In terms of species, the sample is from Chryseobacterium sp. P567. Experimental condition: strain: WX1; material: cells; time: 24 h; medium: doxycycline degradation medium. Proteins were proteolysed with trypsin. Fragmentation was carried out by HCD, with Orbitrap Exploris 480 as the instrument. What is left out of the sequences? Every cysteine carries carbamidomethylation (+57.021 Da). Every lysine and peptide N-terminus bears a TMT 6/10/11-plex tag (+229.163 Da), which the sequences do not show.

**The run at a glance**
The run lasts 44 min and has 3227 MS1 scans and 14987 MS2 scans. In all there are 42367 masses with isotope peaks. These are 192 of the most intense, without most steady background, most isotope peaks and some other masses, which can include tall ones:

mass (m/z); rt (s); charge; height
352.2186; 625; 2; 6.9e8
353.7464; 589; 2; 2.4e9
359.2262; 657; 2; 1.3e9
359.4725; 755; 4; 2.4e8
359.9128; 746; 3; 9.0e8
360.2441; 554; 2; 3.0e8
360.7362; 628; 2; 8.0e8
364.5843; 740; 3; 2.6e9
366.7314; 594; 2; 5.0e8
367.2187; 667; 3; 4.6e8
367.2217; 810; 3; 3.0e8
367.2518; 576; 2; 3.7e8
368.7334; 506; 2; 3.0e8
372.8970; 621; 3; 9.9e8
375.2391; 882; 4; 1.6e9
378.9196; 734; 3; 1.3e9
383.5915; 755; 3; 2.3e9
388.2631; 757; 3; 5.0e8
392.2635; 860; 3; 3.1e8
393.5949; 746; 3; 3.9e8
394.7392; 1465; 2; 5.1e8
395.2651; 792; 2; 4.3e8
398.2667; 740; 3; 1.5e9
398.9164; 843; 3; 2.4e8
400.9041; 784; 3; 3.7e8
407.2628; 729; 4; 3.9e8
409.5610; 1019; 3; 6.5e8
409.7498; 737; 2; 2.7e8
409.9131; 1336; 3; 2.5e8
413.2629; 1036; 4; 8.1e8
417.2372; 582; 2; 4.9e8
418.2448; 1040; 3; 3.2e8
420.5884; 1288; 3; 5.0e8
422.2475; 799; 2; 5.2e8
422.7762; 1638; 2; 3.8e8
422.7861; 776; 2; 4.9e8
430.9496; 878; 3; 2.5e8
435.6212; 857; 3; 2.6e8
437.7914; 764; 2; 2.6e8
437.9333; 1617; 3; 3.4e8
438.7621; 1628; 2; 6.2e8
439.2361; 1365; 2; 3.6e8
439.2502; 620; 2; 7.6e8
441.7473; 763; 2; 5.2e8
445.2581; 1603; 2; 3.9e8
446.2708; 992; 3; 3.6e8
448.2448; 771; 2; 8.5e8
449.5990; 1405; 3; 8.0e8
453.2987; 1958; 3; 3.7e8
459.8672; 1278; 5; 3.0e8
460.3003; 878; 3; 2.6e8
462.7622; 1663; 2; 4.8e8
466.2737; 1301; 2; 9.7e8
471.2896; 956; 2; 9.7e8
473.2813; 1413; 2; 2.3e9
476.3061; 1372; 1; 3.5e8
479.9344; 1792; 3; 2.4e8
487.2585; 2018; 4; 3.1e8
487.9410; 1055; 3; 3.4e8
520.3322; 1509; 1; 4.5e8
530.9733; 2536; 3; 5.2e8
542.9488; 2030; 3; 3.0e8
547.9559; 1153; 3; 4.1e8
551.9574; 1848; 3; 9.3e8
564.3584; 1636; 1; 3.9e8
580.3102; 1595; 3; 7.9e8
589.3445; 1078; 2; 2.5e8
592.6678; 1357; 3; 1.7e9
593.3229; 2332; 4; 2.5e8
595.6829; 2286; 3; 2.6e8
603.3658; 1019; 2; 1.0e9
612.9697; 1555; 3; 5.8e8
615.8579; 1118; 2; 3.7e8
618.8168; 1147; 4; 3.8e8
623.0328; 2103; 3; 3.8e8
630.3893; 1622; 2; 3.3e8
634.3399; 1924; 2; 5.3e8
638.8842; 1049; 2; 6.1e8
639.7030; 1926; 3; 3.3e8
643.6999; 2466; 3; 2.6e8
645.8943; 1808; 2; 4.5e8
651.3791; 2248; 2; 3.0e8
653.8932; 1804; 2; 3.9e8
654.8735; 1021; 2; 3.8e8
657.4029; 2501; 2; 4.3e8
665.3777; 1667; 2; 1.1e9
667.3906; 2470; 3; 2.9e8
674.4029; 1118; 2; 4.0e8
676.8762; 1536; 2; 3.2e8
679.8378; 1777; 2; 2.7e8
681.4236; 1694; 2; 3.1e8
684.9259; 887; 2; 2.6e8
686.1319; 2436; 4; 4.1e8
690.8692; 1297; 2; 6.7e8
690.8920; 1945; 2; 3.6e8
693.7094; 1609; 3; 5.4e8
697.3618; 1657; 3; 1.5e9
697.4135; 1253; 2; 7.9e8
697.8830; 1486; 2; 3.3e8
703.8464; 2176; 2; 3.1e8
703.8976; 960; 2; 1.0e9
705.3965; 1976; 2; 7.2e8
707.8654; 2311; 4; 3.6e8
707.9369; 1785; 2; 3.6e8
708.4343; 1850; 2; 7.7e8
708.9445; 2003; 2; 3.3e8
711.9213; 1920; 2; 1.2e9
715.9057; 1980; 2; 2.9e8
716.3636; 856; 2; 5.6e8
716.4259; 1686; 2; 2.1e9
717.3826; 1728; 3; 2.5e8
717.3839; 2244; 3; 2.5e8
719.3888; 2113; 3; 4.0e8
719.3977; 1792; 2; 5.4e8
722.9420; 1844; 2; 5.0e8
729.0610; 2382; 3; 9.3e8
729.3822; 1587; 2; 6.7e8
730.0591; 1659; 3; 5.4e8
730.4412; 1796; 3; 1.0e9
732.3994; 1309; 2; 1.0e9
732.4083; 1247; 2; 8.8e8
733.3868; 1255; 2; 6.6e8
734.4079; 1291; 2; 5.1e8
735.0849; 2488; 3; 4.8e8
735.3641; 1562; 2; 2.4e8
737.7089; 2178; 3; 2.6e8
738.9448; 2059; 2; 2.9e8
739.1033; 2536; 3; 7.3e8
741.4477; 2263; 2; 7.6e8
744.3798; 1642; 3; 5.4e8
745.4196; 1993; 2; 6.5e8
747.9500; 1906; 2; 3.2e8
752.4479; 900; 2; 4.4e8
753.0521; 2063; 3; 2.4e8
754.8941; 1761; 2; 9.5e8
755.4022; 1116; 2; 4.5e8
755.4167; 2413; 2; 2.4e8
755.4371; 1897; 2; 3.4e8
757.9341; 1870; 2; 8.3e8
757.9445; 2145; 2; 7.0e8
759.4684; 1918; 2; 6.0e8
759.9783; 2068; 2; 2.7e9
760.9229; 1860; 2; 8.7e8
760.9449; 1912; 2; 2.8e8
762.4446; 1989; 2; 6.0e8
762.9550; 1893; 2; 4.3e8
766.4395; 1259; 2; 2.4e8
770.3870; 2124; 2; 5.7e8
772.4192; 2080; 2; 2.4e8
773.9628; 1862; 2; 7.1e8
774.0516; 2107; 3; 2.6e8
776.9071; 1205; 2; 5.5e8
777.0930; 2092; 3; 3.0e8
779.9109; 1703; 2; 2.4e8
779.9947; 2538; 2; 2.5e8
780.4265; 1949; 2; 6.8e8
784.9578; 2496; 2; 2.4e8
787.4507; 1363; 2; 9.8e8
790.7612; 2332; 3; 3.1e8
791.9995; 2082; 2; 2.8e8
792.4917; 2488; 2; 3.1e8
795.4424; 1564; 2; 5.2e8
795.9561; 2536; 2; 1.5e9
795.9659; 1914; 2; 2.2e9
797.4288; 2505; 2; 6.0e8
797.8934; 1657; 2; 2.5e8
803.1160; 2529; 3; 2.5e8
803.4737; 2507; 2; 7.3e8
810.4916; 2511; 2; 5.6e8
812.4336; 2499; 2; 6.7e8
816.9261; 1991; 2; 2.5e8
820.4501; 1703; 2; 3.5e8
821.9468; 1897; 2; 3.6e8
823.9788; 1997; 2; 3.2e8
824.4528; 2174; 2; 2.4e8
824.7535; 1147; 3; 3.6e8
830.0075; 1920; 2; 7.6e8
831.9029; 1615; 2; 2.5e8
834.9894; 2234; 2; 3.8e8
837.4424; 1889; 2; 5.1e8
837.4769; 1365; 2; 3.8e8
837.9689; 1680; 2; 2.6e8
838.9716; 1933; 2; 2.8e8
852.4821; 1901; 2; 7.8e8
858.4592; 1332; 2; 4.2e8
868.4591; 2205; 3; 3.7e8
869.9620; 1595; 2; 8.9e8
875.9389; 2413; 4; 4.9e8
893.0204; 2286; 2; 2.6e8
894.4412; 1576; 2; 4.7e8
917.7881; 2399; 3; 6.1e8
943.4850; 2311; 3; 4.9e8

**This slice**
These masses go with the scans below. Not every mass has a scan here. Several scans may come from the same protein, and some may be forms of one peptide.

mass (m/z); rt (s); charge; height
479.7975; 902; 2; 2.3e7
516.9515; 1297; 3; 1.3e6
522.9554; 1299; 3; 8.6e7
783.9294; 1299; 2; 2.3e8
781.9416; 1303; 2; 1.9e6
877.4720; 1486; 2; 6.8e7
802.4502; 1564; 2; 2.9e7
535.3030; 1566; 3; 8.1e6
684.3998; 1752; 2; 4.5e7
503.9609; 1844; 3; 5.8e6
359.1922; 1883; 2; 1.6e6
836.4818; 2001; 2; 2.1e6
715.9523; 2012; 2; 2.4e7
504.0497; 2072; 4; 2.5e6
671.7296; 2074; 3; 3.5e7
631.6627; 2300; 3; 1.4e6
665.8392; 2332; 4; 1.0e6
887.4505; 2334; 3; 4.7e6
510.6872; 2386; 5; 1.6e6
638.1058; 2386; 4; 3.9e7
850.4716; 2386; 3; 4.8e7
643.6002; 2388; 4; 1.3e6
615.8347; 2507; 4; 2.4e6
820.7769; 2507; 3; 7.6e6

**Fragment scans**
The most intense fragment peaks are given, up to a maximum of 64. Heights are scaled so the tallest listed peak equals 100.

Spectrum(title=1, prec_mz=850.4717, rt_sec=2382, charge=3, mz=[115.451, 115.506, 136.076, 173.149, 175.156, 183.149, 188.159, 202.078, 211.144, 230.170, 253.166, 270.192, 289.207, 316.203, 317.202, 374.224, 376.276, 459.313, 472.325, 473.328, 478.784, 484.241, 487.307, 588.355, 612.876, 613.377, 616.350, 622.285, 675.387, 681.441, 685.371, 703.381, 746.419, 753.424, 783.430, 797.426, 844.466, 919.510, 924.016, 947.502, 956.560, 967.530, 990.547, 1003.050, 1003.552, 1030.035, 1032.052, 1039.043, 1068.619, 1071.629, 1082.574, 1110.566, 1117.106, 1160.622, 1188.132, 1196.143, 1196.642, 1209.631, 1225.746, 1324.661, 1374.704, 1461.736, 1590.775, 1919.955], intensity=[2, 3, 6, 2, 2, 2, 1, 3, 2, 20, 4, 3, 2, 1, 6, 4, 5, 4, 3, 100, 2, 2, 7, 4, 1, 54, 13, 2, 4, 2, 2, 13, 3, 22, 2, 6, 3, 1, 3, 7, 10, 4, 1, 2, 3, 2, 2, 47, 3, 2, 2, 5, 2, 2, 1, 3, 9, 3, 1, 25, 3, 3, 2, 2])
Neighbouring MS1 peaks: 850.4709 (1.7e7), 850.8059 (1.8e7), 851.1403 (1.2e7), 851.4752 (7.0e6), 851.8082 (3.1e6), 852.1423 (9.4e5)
Peaks accounted for:
376.276	y(1)
473.328	y(2)
588.355	y(3)
675.387	y(4)
746.419	y(5)
956.560	y(7)
478.784	y(7)++
1225.746	y(9)
613.377	y(9)++
924.016	y(14)++
967.530	y(15)++
1032.052	y(16)++
1117.106	y(18)++
317.202	b(1)
374.224	b(2)
487.307	b(3)
616.350	b(4)
703.381	b(5)
947.502	b(7)
1110.566	b(8)
1209.631	b(9)
1324.661	b(10)
797.426	b(12)++
1039.043	b(17)++
685.371	b(5)-H2O
1030.035	b(17)-H2O++
289.207	a(1)
459.313	a(3)
919.510	a(7)
1082.574	a(8)
844.466	precursor-H2O+++
183.149	int PL-CO
211.144	int PL
270.192	int LR
484.241	int PLASD
622.285	int PFYVD
136.076	immonium Y
230.170	whole tag
Ranked matches:
- SGIESPFYVDLRPLASDPK, probability 99%
Source protein: Orotate phosphoribosyltransferase (pyrE, A0A411DKJ6, Chryseobacterium indologenes)

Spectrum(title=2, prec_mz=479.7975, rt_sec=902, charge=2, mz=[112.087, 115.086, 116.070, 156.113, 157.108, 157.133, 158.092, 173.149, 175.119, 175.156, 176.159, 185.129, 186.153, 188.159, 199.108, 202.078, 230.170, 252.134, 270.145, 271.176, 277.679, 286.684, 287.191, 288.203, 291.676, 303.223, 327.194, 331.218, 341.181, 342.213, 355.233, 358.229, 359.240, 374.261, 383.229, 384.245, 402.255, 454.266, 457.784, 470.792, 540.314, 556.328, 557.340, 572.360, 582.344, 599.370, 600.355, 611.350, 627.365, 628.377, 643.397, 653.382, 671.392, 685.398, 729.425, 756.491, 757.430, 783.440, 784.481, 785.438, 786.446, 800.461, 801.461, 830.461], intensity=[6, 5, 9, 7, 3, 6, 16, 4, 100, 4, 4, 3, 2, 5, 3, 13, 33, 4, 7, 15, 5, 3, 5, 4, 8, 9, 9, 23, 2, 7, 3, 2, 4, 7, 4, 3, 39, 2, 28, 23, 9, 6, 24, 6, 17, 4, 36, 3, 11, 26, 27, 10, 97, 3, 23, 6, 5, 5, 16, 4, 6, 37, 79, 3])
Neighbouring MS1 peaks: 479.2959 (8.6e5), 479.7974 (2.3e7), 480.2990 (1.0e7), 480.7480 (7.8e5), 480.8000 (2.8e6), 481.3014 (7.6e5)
Peaks accounted for:
175.119	y(1)
288.203	y(2)
359.240	y(3)
557.340	y(5)
628.377	y(6)
331.218	b(1)
402.255	b(2)
600.355	b(4)
671.392	b(5)
784.481	b(6)
157.108	y(1)-H2O
158.092	y(1)-NH3
271.176	y(2)-NH3
342.213	y(3)-NH3
540.314	y(5)-NH3
611.350	y(6)-NH3
384.245	b(2)-H2O
582.344	b(4)-H2O
653.382	b(5)-H2O
303.223	a(1)
374.261	a(2)
572.360	a(4)
643.397	a(5)
470.792	precursor-H2O++
157.133	int AI-CO
185.129	int AI
199.108	int PT
252.134	int APT-H2O
270.145	int APT
341.181	int APTA
383.229	int PTAI
112.087	immonium R-NH3
230.170	whole tag
Ranked matches:
- TAPTAIR, probability 95%
Source protein: Acetate--CoA ligase (acs, A0A411DN85, Chryseobacterium indologenes)

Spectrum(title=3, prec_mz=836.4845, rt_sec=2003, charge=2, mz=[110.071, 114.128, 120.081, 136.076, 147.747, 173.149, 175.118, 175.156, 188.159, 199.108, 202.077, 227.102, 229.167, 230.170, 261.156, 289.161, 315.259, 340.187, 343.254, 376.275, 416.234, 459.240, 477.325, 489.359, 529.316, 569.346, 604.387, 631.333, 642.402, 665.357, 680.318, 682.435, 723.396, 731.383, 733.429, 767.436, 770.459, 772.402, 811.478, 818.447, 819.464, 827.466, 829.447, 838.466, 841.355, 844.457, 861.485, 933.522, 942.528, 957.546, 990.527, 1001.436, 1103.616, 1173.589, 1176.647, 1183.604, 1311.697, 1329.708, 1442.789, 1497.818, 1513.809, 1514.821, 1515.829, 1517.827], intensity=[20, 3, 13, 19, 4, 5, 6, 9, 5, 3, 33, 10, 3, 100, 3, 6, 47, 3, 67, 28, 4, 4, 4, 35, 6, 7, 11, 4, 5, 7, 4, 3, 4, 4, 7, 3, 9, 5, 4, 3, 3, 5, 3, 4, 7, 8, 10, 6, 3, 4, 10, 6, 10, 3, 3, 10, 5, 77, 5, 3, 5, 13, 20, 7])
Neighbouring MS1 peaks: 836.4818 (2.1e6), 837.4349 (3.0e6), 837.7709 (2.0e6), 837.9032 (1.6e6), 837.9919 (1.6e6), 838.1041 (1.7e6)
Peaks accounted for:
376.275	y(1)
489.359	y(2)
604.387	y(3)
733.429	y(4)
861.485	y(5)
990.527	y(6)
1103.616	y(7)
1329.708	y(9)
665.357	y(9)++
343.254	b(1)
569.346	b(3)
682.435	b(4)
811.478	b(5)
1183.604	b(8)
844.457	y(5)-NH3
1311.697	y(9)-H2O
315.259	a(1)
199.108	int PE-CO
227.102	int PE
340.187	int PEI
230.170	whole tag
Ranked matches:
- IPEIEQEDLK, probability 99%
Source protein: Orotate phosphoribosyltransferase (pyrE, A0A411DKJ6, Chryseobacterium indologenes)

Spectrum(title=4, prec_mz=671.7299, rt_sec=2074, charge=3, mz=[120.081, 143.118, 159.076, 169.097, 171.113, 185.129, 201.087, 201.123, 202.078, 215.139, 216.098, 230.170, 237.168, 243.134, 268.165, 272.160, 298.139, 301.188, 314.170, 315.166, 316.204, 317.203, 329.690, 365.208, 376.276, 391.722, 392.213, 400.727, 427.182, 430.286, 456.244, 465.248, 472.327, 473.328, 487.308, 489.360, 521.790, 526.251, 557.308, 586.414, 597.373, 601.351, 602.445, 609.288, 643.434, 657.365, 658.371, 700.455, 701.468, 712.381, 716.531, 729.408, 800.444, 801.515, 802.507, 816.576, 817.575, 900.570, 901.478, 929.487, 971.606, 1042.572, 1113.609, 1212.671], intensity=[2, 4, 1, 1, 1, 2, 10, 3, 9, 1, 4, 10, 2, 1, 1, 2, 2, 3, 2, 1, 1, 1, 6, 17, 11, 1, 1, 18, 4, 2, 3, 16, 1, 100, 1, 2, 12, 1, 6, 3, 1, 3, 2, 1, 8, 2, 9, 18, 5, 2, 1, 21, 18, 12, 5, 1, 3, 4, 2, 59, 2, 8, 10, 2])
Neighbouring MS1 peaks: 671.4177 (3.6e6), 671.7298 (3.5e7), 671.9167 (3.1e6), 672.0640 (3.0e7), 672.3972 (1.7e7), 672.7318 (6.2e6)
Peaks accounted for:
376.276	y(1)
473.328	y(2)
237.168	y(2)++
586.414	y(3)
643.434	y(4)
700.455	y(5)
900.570	y(7)
971.606	y(8)
317.203	b(1)
430.286	b(2)
487.308	b(3)
601.351	b(4)
658.371	b(5)
729.408	b(6)
800.444	b(7)
929.487	b(8)
1042.572	b(9)
1113.609	b(10)
1212.671	b(11)
712.381	b(6)-NH3
143.118	int LG-CO
159.076	int TG
171.113	int LG
185.129	int IA
201.087	int AE
201.123	int VT
215.139	int EI-CO
216.098	int TGG
243.134	int EI
268.165	int GIP
272.160	int AVT
314.170	int AEI
315.166	int VTGG
230.170	whole tag
Ranked matches:
- SLGNGAAEIAVTGGIPK, probability 99%
Source protein: Uncharacterized protein (EU348_03895, A0A411DJ26, Chryseobacterium indologenes)

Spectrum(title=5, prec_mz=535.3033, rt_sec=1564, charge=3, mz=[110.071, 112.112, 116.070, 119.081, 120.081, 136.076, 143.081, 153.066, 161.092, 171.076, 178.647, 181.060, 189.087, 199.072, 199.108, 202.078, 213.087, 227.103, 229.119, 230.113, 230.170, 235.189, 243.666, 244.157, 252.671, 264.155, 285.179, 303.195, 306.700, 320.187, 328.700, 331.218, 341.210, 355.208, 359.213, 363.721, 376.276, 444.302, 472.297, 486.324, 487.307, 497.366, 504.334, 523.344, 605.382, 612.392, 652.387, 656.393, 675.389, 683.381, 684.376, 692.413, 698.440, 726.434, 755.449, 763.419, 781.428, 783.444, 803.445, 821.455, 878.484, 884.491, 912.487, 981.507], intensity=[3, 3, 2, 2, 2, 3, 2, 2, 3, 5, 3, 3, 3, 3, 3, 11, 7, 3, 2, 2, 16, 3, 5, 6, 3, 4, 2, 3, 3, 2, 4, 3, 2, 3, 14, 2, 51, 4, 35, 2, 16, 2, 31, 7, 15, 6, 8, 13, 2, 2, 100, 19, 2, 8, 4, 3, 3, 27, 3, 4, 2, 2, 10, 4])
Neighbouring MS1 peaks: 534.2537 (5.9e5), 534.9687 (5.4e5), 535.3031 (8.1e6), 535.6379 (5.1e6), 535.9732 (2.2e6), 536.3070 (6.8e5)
Peaks accounted for:
376.276	y(1)
504.334	y(2)
252.671	y(2)++
605.382	y(3)
303.195	y(3)++
692.413	y(4)
821.455	y(5)
359.213	b(1)
472.297	b(2)
684.376	b(4)
783.444	b(5)
912.487	b(6)
486.324	y(2)-H2O
487.307	y(2)-NH3
244.157	y(2)-NH3++
675.389	y(4)-NH3
803.445	y(5)-H2O
981.507	b(7)-H2O
331.218	a(1)
444.302	a(2)
755.449	a(5)
884.491	a(6)
161.092	int ST-CO
171.076	int ST-H2O
189.087	int ST
213.087	int PD
229.119	int VE
230.113	int TQ
230.170	whole tag
Ranked matches:
- ELPDVESTQK, probability 99%
Source protein: ABC transporter permease (EU348_04145, A0A411DJ65, Chryseobacterium indologenes)

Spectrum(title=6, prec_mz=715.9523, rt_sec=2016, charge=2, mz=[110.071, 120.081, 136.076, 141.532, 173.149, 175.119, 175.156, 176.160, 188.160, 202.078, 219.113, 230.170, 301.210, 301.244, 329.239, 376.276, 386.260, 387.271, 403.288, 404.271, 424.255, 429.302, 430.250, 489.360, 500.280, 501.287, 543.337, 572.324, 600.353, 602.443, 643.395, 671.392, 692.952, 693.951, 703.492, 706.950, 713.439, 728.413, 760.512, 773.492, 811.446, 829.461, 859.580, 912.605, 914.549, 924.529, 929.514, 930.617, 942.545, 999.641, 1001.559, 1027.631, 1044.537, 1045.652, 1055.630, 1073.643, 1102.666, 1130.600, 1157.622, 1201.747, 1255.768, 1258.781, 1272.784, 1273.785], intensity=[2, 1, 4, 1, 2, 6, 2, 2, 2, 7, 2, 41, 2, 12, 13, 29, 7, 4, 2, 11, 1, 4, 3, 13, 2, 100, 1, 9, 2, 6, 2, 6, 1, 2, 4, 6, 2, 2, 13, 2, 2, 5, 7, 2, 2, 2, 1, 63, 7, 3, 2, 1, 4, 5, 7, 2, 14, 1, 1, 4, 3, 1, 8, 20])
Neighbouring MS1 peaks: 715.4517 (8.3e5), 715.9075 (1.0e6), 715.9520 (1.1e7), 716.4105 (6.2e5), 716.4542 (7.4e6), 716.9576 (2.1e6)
Peaks accounted for:
376.276	y(1)
489.360	y(2)
602.443	y(3)
703.492	y(4)
760.512	y(5)
859.580	y(6)
930.617	y(7)
1045.652	y(8)
1102.666	y(9)
329.239	b(1)
386.260	b(2)
501.287	b(3)
572.324	b(4)
671.392	b(5)
728.413	b(6)
829.461	b(7)
942.545	b(8)
1055.630	b(9)
912.605	y(7)-H2O
1027.631	y(8)-H2O
811.446	b(7)-H2O
924.529	b(8)-H2O
301.244	a(1)
643.395	a(5)
914.549	a(8)
706.950	precursor-H2O++
230.170	whole tag
Ranked matches:
- VGN(+0.98)AVGTLIK, probability 99%
Source protein: Uncharacterized protein (EU348_03895, A0A411DJ26, Chryseobacterium indologenes)

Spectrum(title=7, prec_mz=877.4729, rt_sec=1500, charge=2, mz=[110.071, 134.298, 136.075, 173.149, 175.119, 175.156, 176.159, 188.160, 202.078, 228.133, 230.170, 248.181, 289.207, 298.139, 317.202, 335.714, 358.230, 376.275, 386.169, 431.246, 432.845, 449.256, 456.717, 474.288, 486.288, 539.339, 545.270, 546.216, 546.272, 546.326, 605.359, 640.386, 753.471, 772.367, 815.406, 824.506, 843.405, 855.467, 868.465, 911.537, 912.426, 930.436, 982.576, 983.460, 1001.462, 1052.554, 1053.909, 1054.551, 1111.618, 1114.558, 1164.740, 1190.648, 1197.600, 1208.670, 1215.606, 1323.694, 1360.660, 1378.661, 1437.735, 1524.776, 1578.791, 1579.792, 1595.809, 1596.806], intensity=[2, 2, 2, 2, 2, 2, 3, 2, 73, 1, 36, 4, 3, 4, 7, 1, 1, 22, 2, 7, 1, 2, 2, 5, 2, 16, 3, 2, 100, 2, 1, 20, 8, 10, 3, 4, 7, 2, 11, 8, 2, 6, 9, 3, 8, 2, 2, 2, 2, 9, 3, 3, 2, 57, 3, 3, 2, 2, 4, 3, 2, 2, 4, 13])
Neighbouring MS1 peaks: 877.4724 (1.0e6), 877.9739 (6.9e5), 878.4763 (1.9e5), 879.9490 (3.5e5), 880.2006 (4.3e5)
Peaks accounted for:
376.275	y(1)
539.339	y(2)
640.386	y(3)
753.471	y(4)
824.506	y(5)
911.537	y(6)
982.576	y(7)
1111.618	y(8)
1208.670	y(9)
1323.694	y(10)
1437.735	y(11)
317.202	b(1)
431.246	b(2)
546.272	b(3)
772.367	b(5)
843.405	b(6)
930.436	b(7)
1114.558	b(9)
1215.606	b(10)
1378.661	b(11)
912.426	b(7)-H2O
983.460	b(8)-H2O
1197.600	b(10)-H2O
1360.660	b(11)-H2O
289.207	a(1)
815.406	a(6)
868.465	precursor-H2O++
298.139	int PEA
136.075	immonium Y
230.170	whole tag
Ranked matches:
- SNDPEASAITYK, probability 99%
Source protein: Orotate phosphoribosyltransferase (pyrE, A0A411DKJ6, Chryseobacterium indologenes)

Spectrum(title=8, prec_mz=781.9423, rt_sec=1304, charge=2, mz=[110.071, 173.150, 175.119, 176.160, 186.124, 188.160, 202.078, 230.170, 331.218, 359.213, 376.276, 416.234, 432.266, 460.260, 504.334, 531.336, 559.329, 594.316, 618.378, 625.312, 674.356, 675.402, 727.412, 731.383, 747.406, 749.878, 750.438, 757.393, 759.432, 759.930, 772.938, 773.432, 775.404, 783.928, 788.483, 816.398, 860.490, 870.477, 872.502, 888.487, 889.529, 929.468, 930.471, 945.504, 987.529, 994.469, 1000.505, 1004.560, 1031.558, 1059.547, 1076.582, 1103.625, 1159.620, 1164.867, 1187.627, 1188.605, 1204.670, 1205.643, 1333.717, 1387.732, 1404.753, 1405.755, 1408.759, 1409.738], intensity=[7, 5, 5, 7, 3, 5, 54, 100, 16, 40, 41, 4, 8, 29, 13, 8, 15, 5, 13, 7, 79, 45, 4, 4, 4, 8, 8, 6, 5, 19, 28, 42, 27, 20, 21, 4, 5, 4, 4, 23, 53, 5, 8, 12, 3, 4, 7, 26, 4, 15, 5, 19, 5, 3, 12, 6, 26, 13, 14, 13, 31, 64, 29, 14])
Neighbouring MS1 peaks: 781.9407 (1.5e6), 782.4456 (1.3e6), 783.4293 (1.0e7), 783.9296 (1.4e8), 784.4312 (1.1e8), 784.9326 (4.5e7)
Peaks accounted for:
376.276	y(1)
504.334	y(2)
618.378	y(3)
675.402	y(4)
788.483	y(5)
889.529	y(6)
1004.560	y(7)
1103.625	y(8)
1204.670	y(9)
359.213	b(1)
460.260	b(2)
559.329	b(3)
674.356	b(4)
775.404	b(5)
888.487	b(6)
945.504	b(7)
1059.547	b(8)
872.502	y(6)-NH3
987.529	y(7)-NH3
757.393	b(5)-H2O
870.477	b(6)-H2O
331.218	a(1)
432.266	a(2)
531.336	a(3)
747.406	a(5)
860.490	a(6)
1031.558	a(8)
772.938	precursor-H2O++
773.432	precursor-NH3++
230.170	whole tag
Ranked matches:
- ETVDTLGNQK, probability 99%
Source protein: a variant or close relative of MBL fold metallo-hydrolase (AOB46_04970, A0A0N0ZW02, Chryseobacterium indologenes)

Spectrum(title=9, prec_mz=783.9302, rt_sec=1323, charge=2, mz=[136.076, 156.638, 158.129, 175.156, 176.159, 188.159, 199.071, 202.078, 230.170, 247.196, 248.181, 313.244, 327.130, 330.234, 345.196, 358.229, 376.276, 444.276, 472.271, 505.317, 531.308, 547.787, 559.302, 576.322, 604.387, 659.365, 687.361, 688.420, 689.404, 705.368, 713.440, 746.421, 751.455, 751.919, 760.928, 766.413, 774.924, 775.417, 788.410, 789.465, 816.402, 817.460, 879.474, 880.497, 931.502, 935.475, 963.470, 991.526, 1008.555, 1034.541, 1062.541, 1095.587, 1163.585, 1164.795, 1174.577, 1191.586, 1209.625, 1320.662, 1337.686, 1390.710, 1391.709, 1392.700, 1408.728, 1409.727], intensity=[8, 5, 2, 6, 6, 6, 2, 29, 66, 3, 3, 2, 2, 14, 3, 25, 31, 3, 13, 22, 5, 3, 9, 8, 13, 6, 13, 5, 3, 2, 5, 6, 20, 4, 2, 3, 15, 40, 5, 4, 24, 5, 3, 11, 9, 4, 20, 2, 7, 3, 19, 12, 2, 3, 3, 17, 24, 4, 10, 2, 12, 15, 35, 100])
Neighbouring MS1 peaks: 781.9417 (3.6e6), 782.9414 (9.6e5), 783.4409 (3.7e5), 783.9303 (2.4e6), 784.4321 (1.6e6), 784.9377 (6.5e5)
Peaks accounted for:
376.276	y(1)
505.317	y(2)
604.387	y(3)
751.455	y(4)
880.497	y(5)
1008.555	y(6)
1095.587	y(7)
1209.625	y(8)
358.229	b(1)
472.271	b(2)
559.302	b(3)
687.361	b(4)
816.402	b(5)
963.470	b(6)
1062.541	b(7)
1191.586	b(8)
991.526	y(6)-NH3
330.234	a(1)
444.276	a(2)
531.308	a(3)
659.365	a(4)
788.410	a(5)
935.475	a(6)
1034.541	a(7)
1163.585	a(8)
774.924	precursor-H2O++
775.417	precursor-NH3++
230.170	whole tag
Ranked matches:
- QNSQEFVEK, probability 99%
Source protein: Cyclic-phosphate processing Receiver domain-containing protein (EU348_14580, A0A411DPP4, Chryseobacterium indologenes)

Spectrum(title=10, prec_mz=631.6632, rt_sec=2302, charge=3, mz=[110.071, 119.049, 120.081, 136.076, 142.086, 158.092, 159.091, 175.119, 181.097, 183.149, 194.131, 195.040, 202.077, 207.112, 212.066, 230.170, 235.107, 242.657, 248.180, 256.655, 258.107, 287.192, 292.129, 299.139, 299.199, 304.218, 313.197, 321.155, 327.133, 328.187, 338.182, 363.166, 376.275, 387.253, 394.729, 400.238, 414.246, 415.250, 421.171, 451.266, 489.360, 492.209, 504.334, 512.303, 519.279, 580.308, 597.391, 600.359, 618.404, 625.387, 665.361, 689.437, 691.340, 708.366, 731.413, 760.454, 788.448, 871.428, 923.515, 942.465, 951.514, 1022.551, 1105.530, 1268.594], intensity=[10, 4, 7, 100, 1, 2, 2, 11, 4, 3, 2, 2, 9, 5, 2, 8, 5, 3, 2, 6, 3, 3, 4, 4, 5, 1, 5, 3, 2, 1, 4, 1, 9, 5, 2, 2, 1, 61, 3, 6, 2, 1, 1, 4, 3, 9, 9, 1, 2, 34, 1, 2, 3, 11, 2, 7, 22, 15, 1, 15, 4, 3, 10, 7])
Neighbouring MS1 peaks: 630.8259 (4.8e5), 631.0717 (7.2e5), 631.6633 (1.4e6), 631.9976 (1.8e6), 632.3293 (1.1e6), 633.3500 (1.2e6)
Peaks accounted for:
175.119	y(1)
338.182	y(2)
451.266	y(3)
580.308	y(4)
708.366	y(5)
871.428	y(6)
942.465	y(7)
1105.530	y(8)
1268.594	y(9)
691.340	y(10)++
287.192	b(1)
415.250	b(2)
512.303	b(3)
625.387	b(4)
788.448	b(5)
951.514	b(6)
1022.551	b(7)
158.092	y(1)-NH3
321.155	y(2)-NH3
387.253	a(2)
597.391	a(4)
760.454	a(5)
923.515	a(6)
207.112	int YA-CO
235.107	int YA
258.107	int QE
292.129	int YQ
299.139	int YY-CO
327.133	int YY
363.166	int AYQ
421.171	int YQE
492.209	int AYQE
136.076	immonium Y
230.170	whole tag
Ranked matches:
- GQPLYYAYQELYR, probability 99%
Source protein: TonB-dependent receptor (EU348_17185, A0A411DR24, Chryseobacterium indologenes)

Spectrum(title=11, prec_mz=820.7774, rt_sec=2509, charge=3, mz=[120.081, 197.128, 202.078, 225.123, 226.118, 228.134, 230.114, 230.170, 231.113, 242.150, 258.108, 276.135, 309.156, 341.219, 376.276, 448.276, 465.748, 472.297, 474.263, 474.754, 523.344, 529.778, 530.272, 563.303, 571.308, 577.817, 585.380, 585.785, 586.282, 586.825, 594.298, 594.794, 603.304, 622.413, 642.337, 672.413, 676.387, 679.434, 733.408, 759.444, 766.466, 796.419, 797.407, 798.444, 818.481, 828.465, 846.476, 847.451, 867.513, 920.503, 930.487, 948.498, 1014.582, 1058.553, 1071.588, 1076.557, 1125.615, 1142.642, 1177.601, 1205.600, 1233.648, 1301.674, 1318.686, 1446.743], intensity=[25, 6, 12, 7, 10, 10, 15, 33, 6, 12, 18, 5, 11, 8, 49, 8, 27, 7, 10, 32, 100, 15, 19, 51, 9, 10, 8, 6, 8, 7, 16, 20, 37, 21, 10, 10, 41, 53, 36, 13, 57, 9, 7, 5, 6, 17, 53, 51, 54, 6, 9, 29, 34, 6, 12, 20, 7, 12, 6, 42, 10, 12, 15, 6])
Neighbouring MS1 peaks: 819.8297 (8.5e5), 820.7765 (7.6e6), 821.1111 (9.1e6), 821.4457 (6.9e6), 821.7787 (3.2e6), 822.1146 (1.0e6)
Peaks accounted for:
376.276	y(1)
523.344	y(2)
622.413	y(3)
679.434	y(4)
766.466	y(5)
867.513	y(6)
1014.582	y(7)
1142.642	y(8)
448.276	b(2)
563.303	b(3)
676.387	b(4)
733.408	b(5)
847.451	b(6)
948.498	b(7)
1076.557	b(8)
1205.600	b(9)
1318.686	b(10)
1446.743	b(11)
1125.615	y(8)-NH3
930.487	b(7)-H2O
1058.553	b(8)-H2O
920.503	a(7)
1177.601	a(9)
230.114	int TQ
242.150	int LQ
258.108	int QE
276.135	int QF
120.081	immonium F
230.170	whole tag
Ranked matches:
- FADIGNTQELQFTSGVFK, probability 99%
Source protein: Orotate phosphoribosyltransferase (pyrE, A0A411DKJ6, Chryseobacterium indologenes)

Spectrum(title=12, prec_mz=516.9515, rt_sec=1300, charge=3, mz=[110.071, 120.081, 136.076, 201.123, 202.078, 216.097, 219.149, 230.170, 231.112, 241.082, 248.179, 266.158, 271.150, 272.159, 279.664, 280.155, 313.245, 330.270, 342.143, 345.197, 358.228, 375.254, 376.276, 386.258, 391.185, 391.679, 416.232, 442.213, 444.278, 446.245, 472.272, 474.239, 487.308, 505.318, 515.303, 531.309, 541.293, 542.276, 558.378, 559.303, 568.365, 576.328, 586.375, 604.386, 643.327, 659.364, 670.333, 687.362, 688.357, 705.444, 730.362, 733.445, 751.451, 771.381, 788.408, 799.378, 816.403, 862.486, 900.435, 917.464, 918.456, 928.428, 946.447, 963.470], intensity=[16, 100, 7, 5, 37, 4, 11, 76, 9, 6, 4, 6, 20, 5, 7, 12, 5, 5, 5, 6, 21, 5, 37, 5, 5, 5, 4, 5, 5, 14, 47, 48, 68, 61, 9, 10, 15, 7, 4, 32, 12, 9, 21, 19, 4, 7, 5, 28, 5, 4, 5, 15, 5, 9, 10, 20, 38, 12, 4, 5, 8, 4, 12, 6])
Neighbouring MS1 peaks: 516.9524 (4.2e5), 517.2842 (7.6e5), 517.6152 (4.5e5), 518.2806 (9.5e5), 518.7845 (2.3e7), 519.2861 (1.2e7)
Against scan 9, this peptide measures about 18.01 Da lighter. Shared peaks include that scan's b(1), b(2), b(3), b(4), b(5), b(6) and y(1). Shifted by that mass: that scan's y(2) to 487.308, y(3) to 586.375, y(4) to 733.445, y(5) to 862.486.
Peaks accounted for:
376.276	y(1)
487.308	y(2)
586.375	y(3)
733.445	y(4)
862.486	y(5)
358.228	b(1)
472.272	b(2)
559.303	b(3)
687.362	b(4)
816.403	b(5)
963.470	b(6)
568.365	y(3)-H2O
541.293	b(3)-H2O
542.276	b(3)-NH3
670.333	b(4)-NH3
799.378	b(5)-NH3
946.447	b(6)-NH3
444.278	a(2)
531.309	a(3)
659.364	a(4)
788.408	a(5)
216.097	int SQ
120.081	immonium F
230.170	whole tag
Ranked matches:
- QNSQEFVE(-18.01)K, probability 70%
Source protein: Cyclic-phosphate processing Receiver domain-containing protein (EU348_14580, A0A411DPP4, Chryseobacterium indologenes), if the peptide is right

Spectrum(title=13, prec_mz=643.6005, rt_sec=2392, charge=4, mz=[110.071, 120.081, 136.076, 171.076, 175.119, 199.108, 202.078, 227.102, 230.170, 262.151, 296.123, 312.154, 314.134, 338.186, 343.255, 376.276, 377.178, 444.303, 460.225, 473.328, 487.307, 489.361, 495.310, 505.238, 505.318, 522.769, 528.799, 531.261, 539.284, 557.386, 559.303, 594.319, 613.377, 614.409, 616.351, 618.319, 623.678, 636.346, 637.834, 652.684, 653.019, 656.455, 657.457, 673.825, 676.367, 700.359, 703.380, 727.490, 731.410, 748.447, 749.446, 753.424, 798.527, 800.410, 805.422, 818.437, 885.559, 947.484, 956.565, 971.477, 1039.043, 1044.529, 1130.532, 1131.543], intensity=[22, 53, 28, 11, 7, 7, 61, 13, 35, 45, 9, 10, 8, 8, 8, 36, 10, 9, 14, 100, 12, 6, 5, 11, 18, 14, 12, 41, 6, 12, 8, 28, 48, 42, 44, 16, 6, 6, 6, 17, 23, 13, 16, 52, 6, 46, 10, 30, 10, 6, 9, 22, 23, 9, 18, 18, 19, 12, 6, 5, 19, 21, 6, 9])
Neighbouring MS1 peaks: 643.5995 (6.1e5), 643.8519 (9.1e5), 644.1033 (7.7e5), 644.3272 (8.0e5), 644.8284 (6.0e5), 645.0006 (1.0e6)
Peaks accounted for:
376.276	y(1)
473.328	y(2)
956.565	y(7)
613.377	y(9)++
731.410	y(11)++
623.678	y(14)+++
652.684	y(15)+++
487.307	b(3)
616.351	b(4)
703.380	b(5)
296.123	int ESP-H2O
314.134	int ESP
120.081	immonium F
136.076	immonium Y
230.170	whole tag
653.019	y(15)+++ 13C
Ranked matches:
- SGIESPFYVDLRPLASDPK, carrying a sodium ion in place of a proton (+21.982 Da) at an undetermined site, probability 40%
Source protein: Orotate phosphoribosyltransferase (pyrE, A0A411DKJ6, Chryseobacterium indologenes), if the peptide is right

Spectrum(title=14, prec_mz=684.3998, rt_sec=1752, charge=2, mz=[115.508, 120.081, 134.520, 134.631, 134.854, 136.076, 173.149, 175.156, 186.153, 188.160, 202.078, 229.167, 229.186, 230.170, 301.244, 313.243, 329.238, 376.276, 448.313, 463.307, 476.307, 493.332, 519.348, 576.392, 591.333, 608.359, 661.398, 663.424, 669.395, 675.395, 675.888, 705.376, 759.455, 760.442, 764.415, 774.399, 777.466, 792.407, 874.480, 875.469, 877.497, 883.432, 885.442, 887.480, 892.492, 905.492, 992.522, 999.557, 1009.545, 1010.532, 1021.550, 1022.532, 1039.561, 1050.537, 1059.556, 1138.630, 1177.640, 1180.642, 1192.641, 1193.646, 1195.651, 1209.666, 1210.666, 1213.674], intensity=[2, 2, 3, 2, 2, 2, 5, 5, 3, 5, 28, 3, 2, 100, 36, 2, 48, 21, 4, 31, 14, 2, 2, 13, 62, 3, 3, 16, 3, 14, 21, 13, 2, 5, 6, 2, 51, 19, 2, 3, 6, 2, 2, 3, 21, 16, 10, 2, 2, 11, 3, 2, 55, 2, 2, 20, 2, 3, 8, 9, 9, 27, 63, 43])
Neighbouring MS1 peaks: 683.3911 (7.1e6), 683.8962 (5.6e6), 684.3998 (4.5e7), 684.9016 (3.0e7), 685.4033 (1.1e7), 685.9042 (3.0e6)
Peaks accounted for:
376.276	y(1)
463.307	y(2)
576.392	y(3)
663.424	y(4)
777.466	y(5)
892.492	y(6)
1039.561	y(7)
329.238	b(1)
476.307	b(2)
591.333	b(3)
705.376	b(4)
792.407	b(5)
905.492	b(6)
992.522	b(7)
759.455	y(5)-H2O
760.442	y(5)-NH3
874.480	y(6)-H2O
875.469	y(6)-NH3
1021.550	y(7)-H2O
1022.532	y(7)-NH3
774.399	b(5)-H2O
887.480	b(6)-H2O
301.244	a(1)
448.313	a(2)
764.415	a(5)
877.497	a(6)
675.395	precursor-H2O++
675.888	precursor-NH3++
120.081	immonium F
230.170	whole tag
Ranked matches:
- VFDNSLSK, probability 99%
Source protein: alanine dehydrogenase (EU348_16090, A0A411DQH6, Chryseobacterium indologenes)

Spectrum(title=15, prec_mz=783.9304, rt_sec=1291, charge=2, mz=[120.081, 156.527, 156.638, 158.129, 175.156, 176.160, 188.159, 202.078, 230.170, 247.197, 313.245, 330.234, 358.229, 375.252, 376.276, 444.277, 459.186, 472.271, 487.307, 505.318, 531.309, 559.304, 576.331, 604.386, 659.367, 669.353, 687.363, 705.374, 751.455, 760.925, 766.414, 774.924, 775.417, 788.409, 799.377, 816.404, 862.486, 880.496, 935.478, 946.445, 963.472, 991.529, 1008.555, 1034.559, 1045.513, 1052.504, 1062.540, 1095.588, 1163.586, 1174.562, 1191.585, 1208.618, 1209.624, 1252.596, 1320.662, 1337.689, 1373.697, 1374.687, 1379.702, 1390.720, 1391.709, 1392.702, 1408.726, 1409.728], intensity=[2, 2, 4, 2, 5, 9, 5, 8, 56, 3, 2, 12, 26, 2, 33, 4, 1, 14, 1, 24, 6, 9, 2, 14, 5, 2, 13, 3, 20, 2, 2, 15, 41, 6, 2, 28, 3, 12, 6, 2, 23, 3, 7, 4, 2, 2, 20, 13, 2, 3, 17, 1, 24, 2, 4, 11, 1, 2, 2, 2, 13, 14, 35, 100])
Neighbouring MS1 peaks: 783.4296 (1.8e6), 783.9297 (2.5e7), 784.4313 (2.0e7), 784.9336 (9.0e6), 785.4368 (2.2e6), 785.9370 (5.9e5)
Same precursor as scan 9. Recurring here: that scan's y(1), y(2), y(3), y(4), y(5), y(6), y(7) and y(8).
Peaks accounted for:
376.276	y(1)
505.318	y(2)
604.386	y(3)
751.455	y(4)
880.496	y(5)
1008.555	y(6)
1095.588	y(7)
1209.624	y(8)
358.229	b(1)
472.271	b(2)
559.304	b(3)
687.363	b(4)
816.404	b(5)
963.472	b(6)
1062.540	b(7)
1191.585	b(8)
487.307	y(2)-H2O
862.486	y(5)-H2O
991.529	y(6)-NH3
669.353	b(4)-H2O
799.377	b(5)-NH3
946.445	b(6)-NH3
1045.513	b(7)-NH3
1174.562	b(8)-NH3
330.234	a(1)
444.277	a(2)
531.309	a(3)
659.367	a(4)
788.409	a(5)
935.478	a(6)
1163.586	a(8)
774.924	precursor-H2O++
775.417	precursor-NH3++
459.186	int NSQE
120.081	immonium F
230.170	whole tag
Ranked matches:
- QNSQEFVEK, probability 99%
Source protein: Cyclic-phosphate processing Receiver domain-containing protein (EU348_14580, A0A411DPP4, Chryseobacterium indologenes)

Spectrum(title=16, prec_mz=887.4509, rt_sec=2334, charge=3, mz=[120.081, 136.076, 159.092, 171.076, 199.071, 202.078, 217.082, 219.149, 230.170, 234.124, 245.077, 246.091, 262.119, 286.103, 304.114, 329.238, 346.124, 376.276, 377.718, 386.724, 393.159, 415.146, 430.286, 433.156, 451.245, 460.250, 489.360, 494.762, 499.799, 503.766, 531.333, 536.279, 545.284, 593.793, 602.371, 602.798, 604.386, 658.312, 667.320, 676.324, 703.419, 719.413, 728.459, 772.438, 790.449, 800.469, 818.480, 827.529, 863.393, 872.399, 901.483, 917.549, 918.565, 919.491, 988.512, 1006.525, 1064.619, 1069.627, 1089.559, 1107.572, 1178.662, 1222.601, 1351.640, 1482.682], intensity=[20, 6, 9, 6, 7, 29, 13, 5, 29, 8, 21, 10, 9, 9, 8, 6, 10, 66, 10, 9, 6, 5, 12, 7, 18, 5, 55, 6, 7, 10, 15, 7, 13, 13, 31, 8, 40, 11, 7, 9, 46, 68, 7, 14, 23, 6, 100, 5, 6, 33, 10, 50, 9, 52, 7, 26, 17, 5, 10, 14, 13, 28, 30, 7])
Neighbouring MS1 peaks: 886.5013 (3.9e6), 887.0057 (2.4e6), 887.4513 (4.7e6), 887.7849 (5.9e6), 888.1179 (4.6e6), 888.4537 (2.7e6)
Peaks accounted for:
376.276	y(1)
489.360	y(2)
604.386	y(3)
719.413	y(4)
818.480	y(5)
917.549	y(6)
1064.619	y(7)
1178.662	y(8)
430.286	b(2)
531.333	b(3)
602.371	b(4)
703.419	b(5)
790.449	b(6)
919.491	b(7)
1006.525	b(8)
1107.572	b(9)
1222.601	b(10)
1351.640	b(11)
1482.682	b(12)
800.469	y(5)-H2O
772.438	b(6)-H2O
901.483	b(7)-H2O
988.512	b(8)-H2O
1089.559	b(9)-H2O
199.071	int SE-H2O
217.082	int SE
234.124	int NF-CO
245.077	int DE
246.091	int MN
262.119	int NF
286.103	int SES-H2O
304.114	int SES
346.124	int TDE
393.159	int MNF
433.156	int ESTD
120.081	immonium F
230.170	whole tag
Ranked matches:
- SITATSESTDEMNFVVDDIK, probability 99%
Source protein: Uncharacterized protein (EU348_03895, A0A411DJ26, Chryseobacterium indologenes)

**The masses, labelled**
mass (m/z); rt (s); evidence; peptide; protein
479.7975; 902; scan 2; TAPTAIR; acs
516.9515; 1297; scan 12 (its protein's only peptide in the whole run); QNSQEFVE(-18.01)K (uncertain); Cyclic-phosphate processing Receiver domain-containing protein (A0A411DPP4), if the peptide is right (rests on one peptide)
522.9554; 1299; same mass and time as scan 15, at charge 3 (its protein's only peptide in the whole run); QNSQEFVEK; Cyclic-phosphate processing Receiver domain-containing protein (A0A411DPP4) (rests on one peptide)
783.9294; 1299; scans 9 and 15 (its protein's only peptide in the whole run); QNSQEFVEK; Cyclic-phosphate processing Receiver domain-containing protein (A0A411DPP4) (rests on one peptide)
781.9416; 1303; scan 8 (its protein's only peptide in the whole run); ETVDTLGNQK; a variant or close relative of MBL fold metallo-hydrolase (A0A0N0ZW02) (rests on one peptide)
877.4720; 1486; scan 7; SNDPEASAITYK; pyrE
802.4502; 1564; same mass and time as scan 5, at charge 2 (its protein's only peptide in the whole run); ELPDVESTQK; ABC transporter permease (A0A411DJ65) (rests on one peptide)
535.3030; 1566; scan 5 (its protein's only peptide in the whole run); ELPDVESTQK; ABC transporter permease (A0A411DJ65) (rests on one peptide)
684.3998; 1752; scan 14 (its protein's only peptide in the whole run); VFDNSLSK; alanine dehydrogenase (A0A411DQH6) (rests on one peptide)
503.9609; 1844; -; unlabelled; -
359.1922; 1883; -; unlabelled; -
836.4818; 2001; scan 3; IPEIEQEDLK; pyrE
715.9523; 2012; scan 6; VGN(+0.98)AVGTLIK; Uncharacterized protein (A0A411DJ26)
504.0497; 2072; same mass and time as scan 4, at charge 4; SLGNGAAEIAVTGGIPK; Uncharacterized protein (A0A411DJ26)
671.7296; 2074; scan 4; SLGNGAAEIAVTGGIPK; Uncharacterized protein (A0A411DJ26)
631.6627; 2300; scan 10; GQPLYYAYQELYR; TonB-dependent receptor (A0A411DR24)
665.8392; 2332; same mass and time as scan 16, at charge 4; SITATSESTDEMNFVVDDIK; Uncharacterized protein (A0A411DJ26)
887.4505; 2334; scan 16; SITATSESTDEMNFVVDDIK; Uncharacterized protein (A0A411DJ26)
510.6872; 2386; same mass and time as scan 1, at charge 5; SGIESPFYVDLRPLASDPK; pyrE
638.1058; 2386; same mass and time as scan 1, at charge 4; SGIESPFYVDLRPLASDPK; pyrE
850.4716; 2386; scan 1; SGIESPFYVDLRPLASDPK; pyrE
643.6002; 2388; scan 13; SGIESPFYVDLRPLASDPK with a sodium ion in place of a proton (+21.982 Da); the site is not settled (only a guess); pyrE, if the peptide is right
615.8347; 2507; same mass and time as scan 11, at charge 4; FADIGNTQELQFTSGVFK; pyrE
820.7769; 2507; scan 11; FADIGNTQELQFTSGVFK; pyrE

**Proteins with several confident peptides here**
- Scans 1, 3, 7 and 11: 4 peptides of Orotate phosphoribosyltransferase (pyrE, A0A411DKJ6, Chryseobacterium indologenes). These scans cover residues 26-44, 130-139, 298-315 and 430-441 of its 459 residues. Scan 13 may belong here too.
- Scans 4, 6 and 16: 3 peptides of Uncharacterized protein (EU348_03895, A0A411DJ26, Chryseobacterium indologenes). These scans cover residues 92-111, 187-196 and 261-277 of its 349 residues.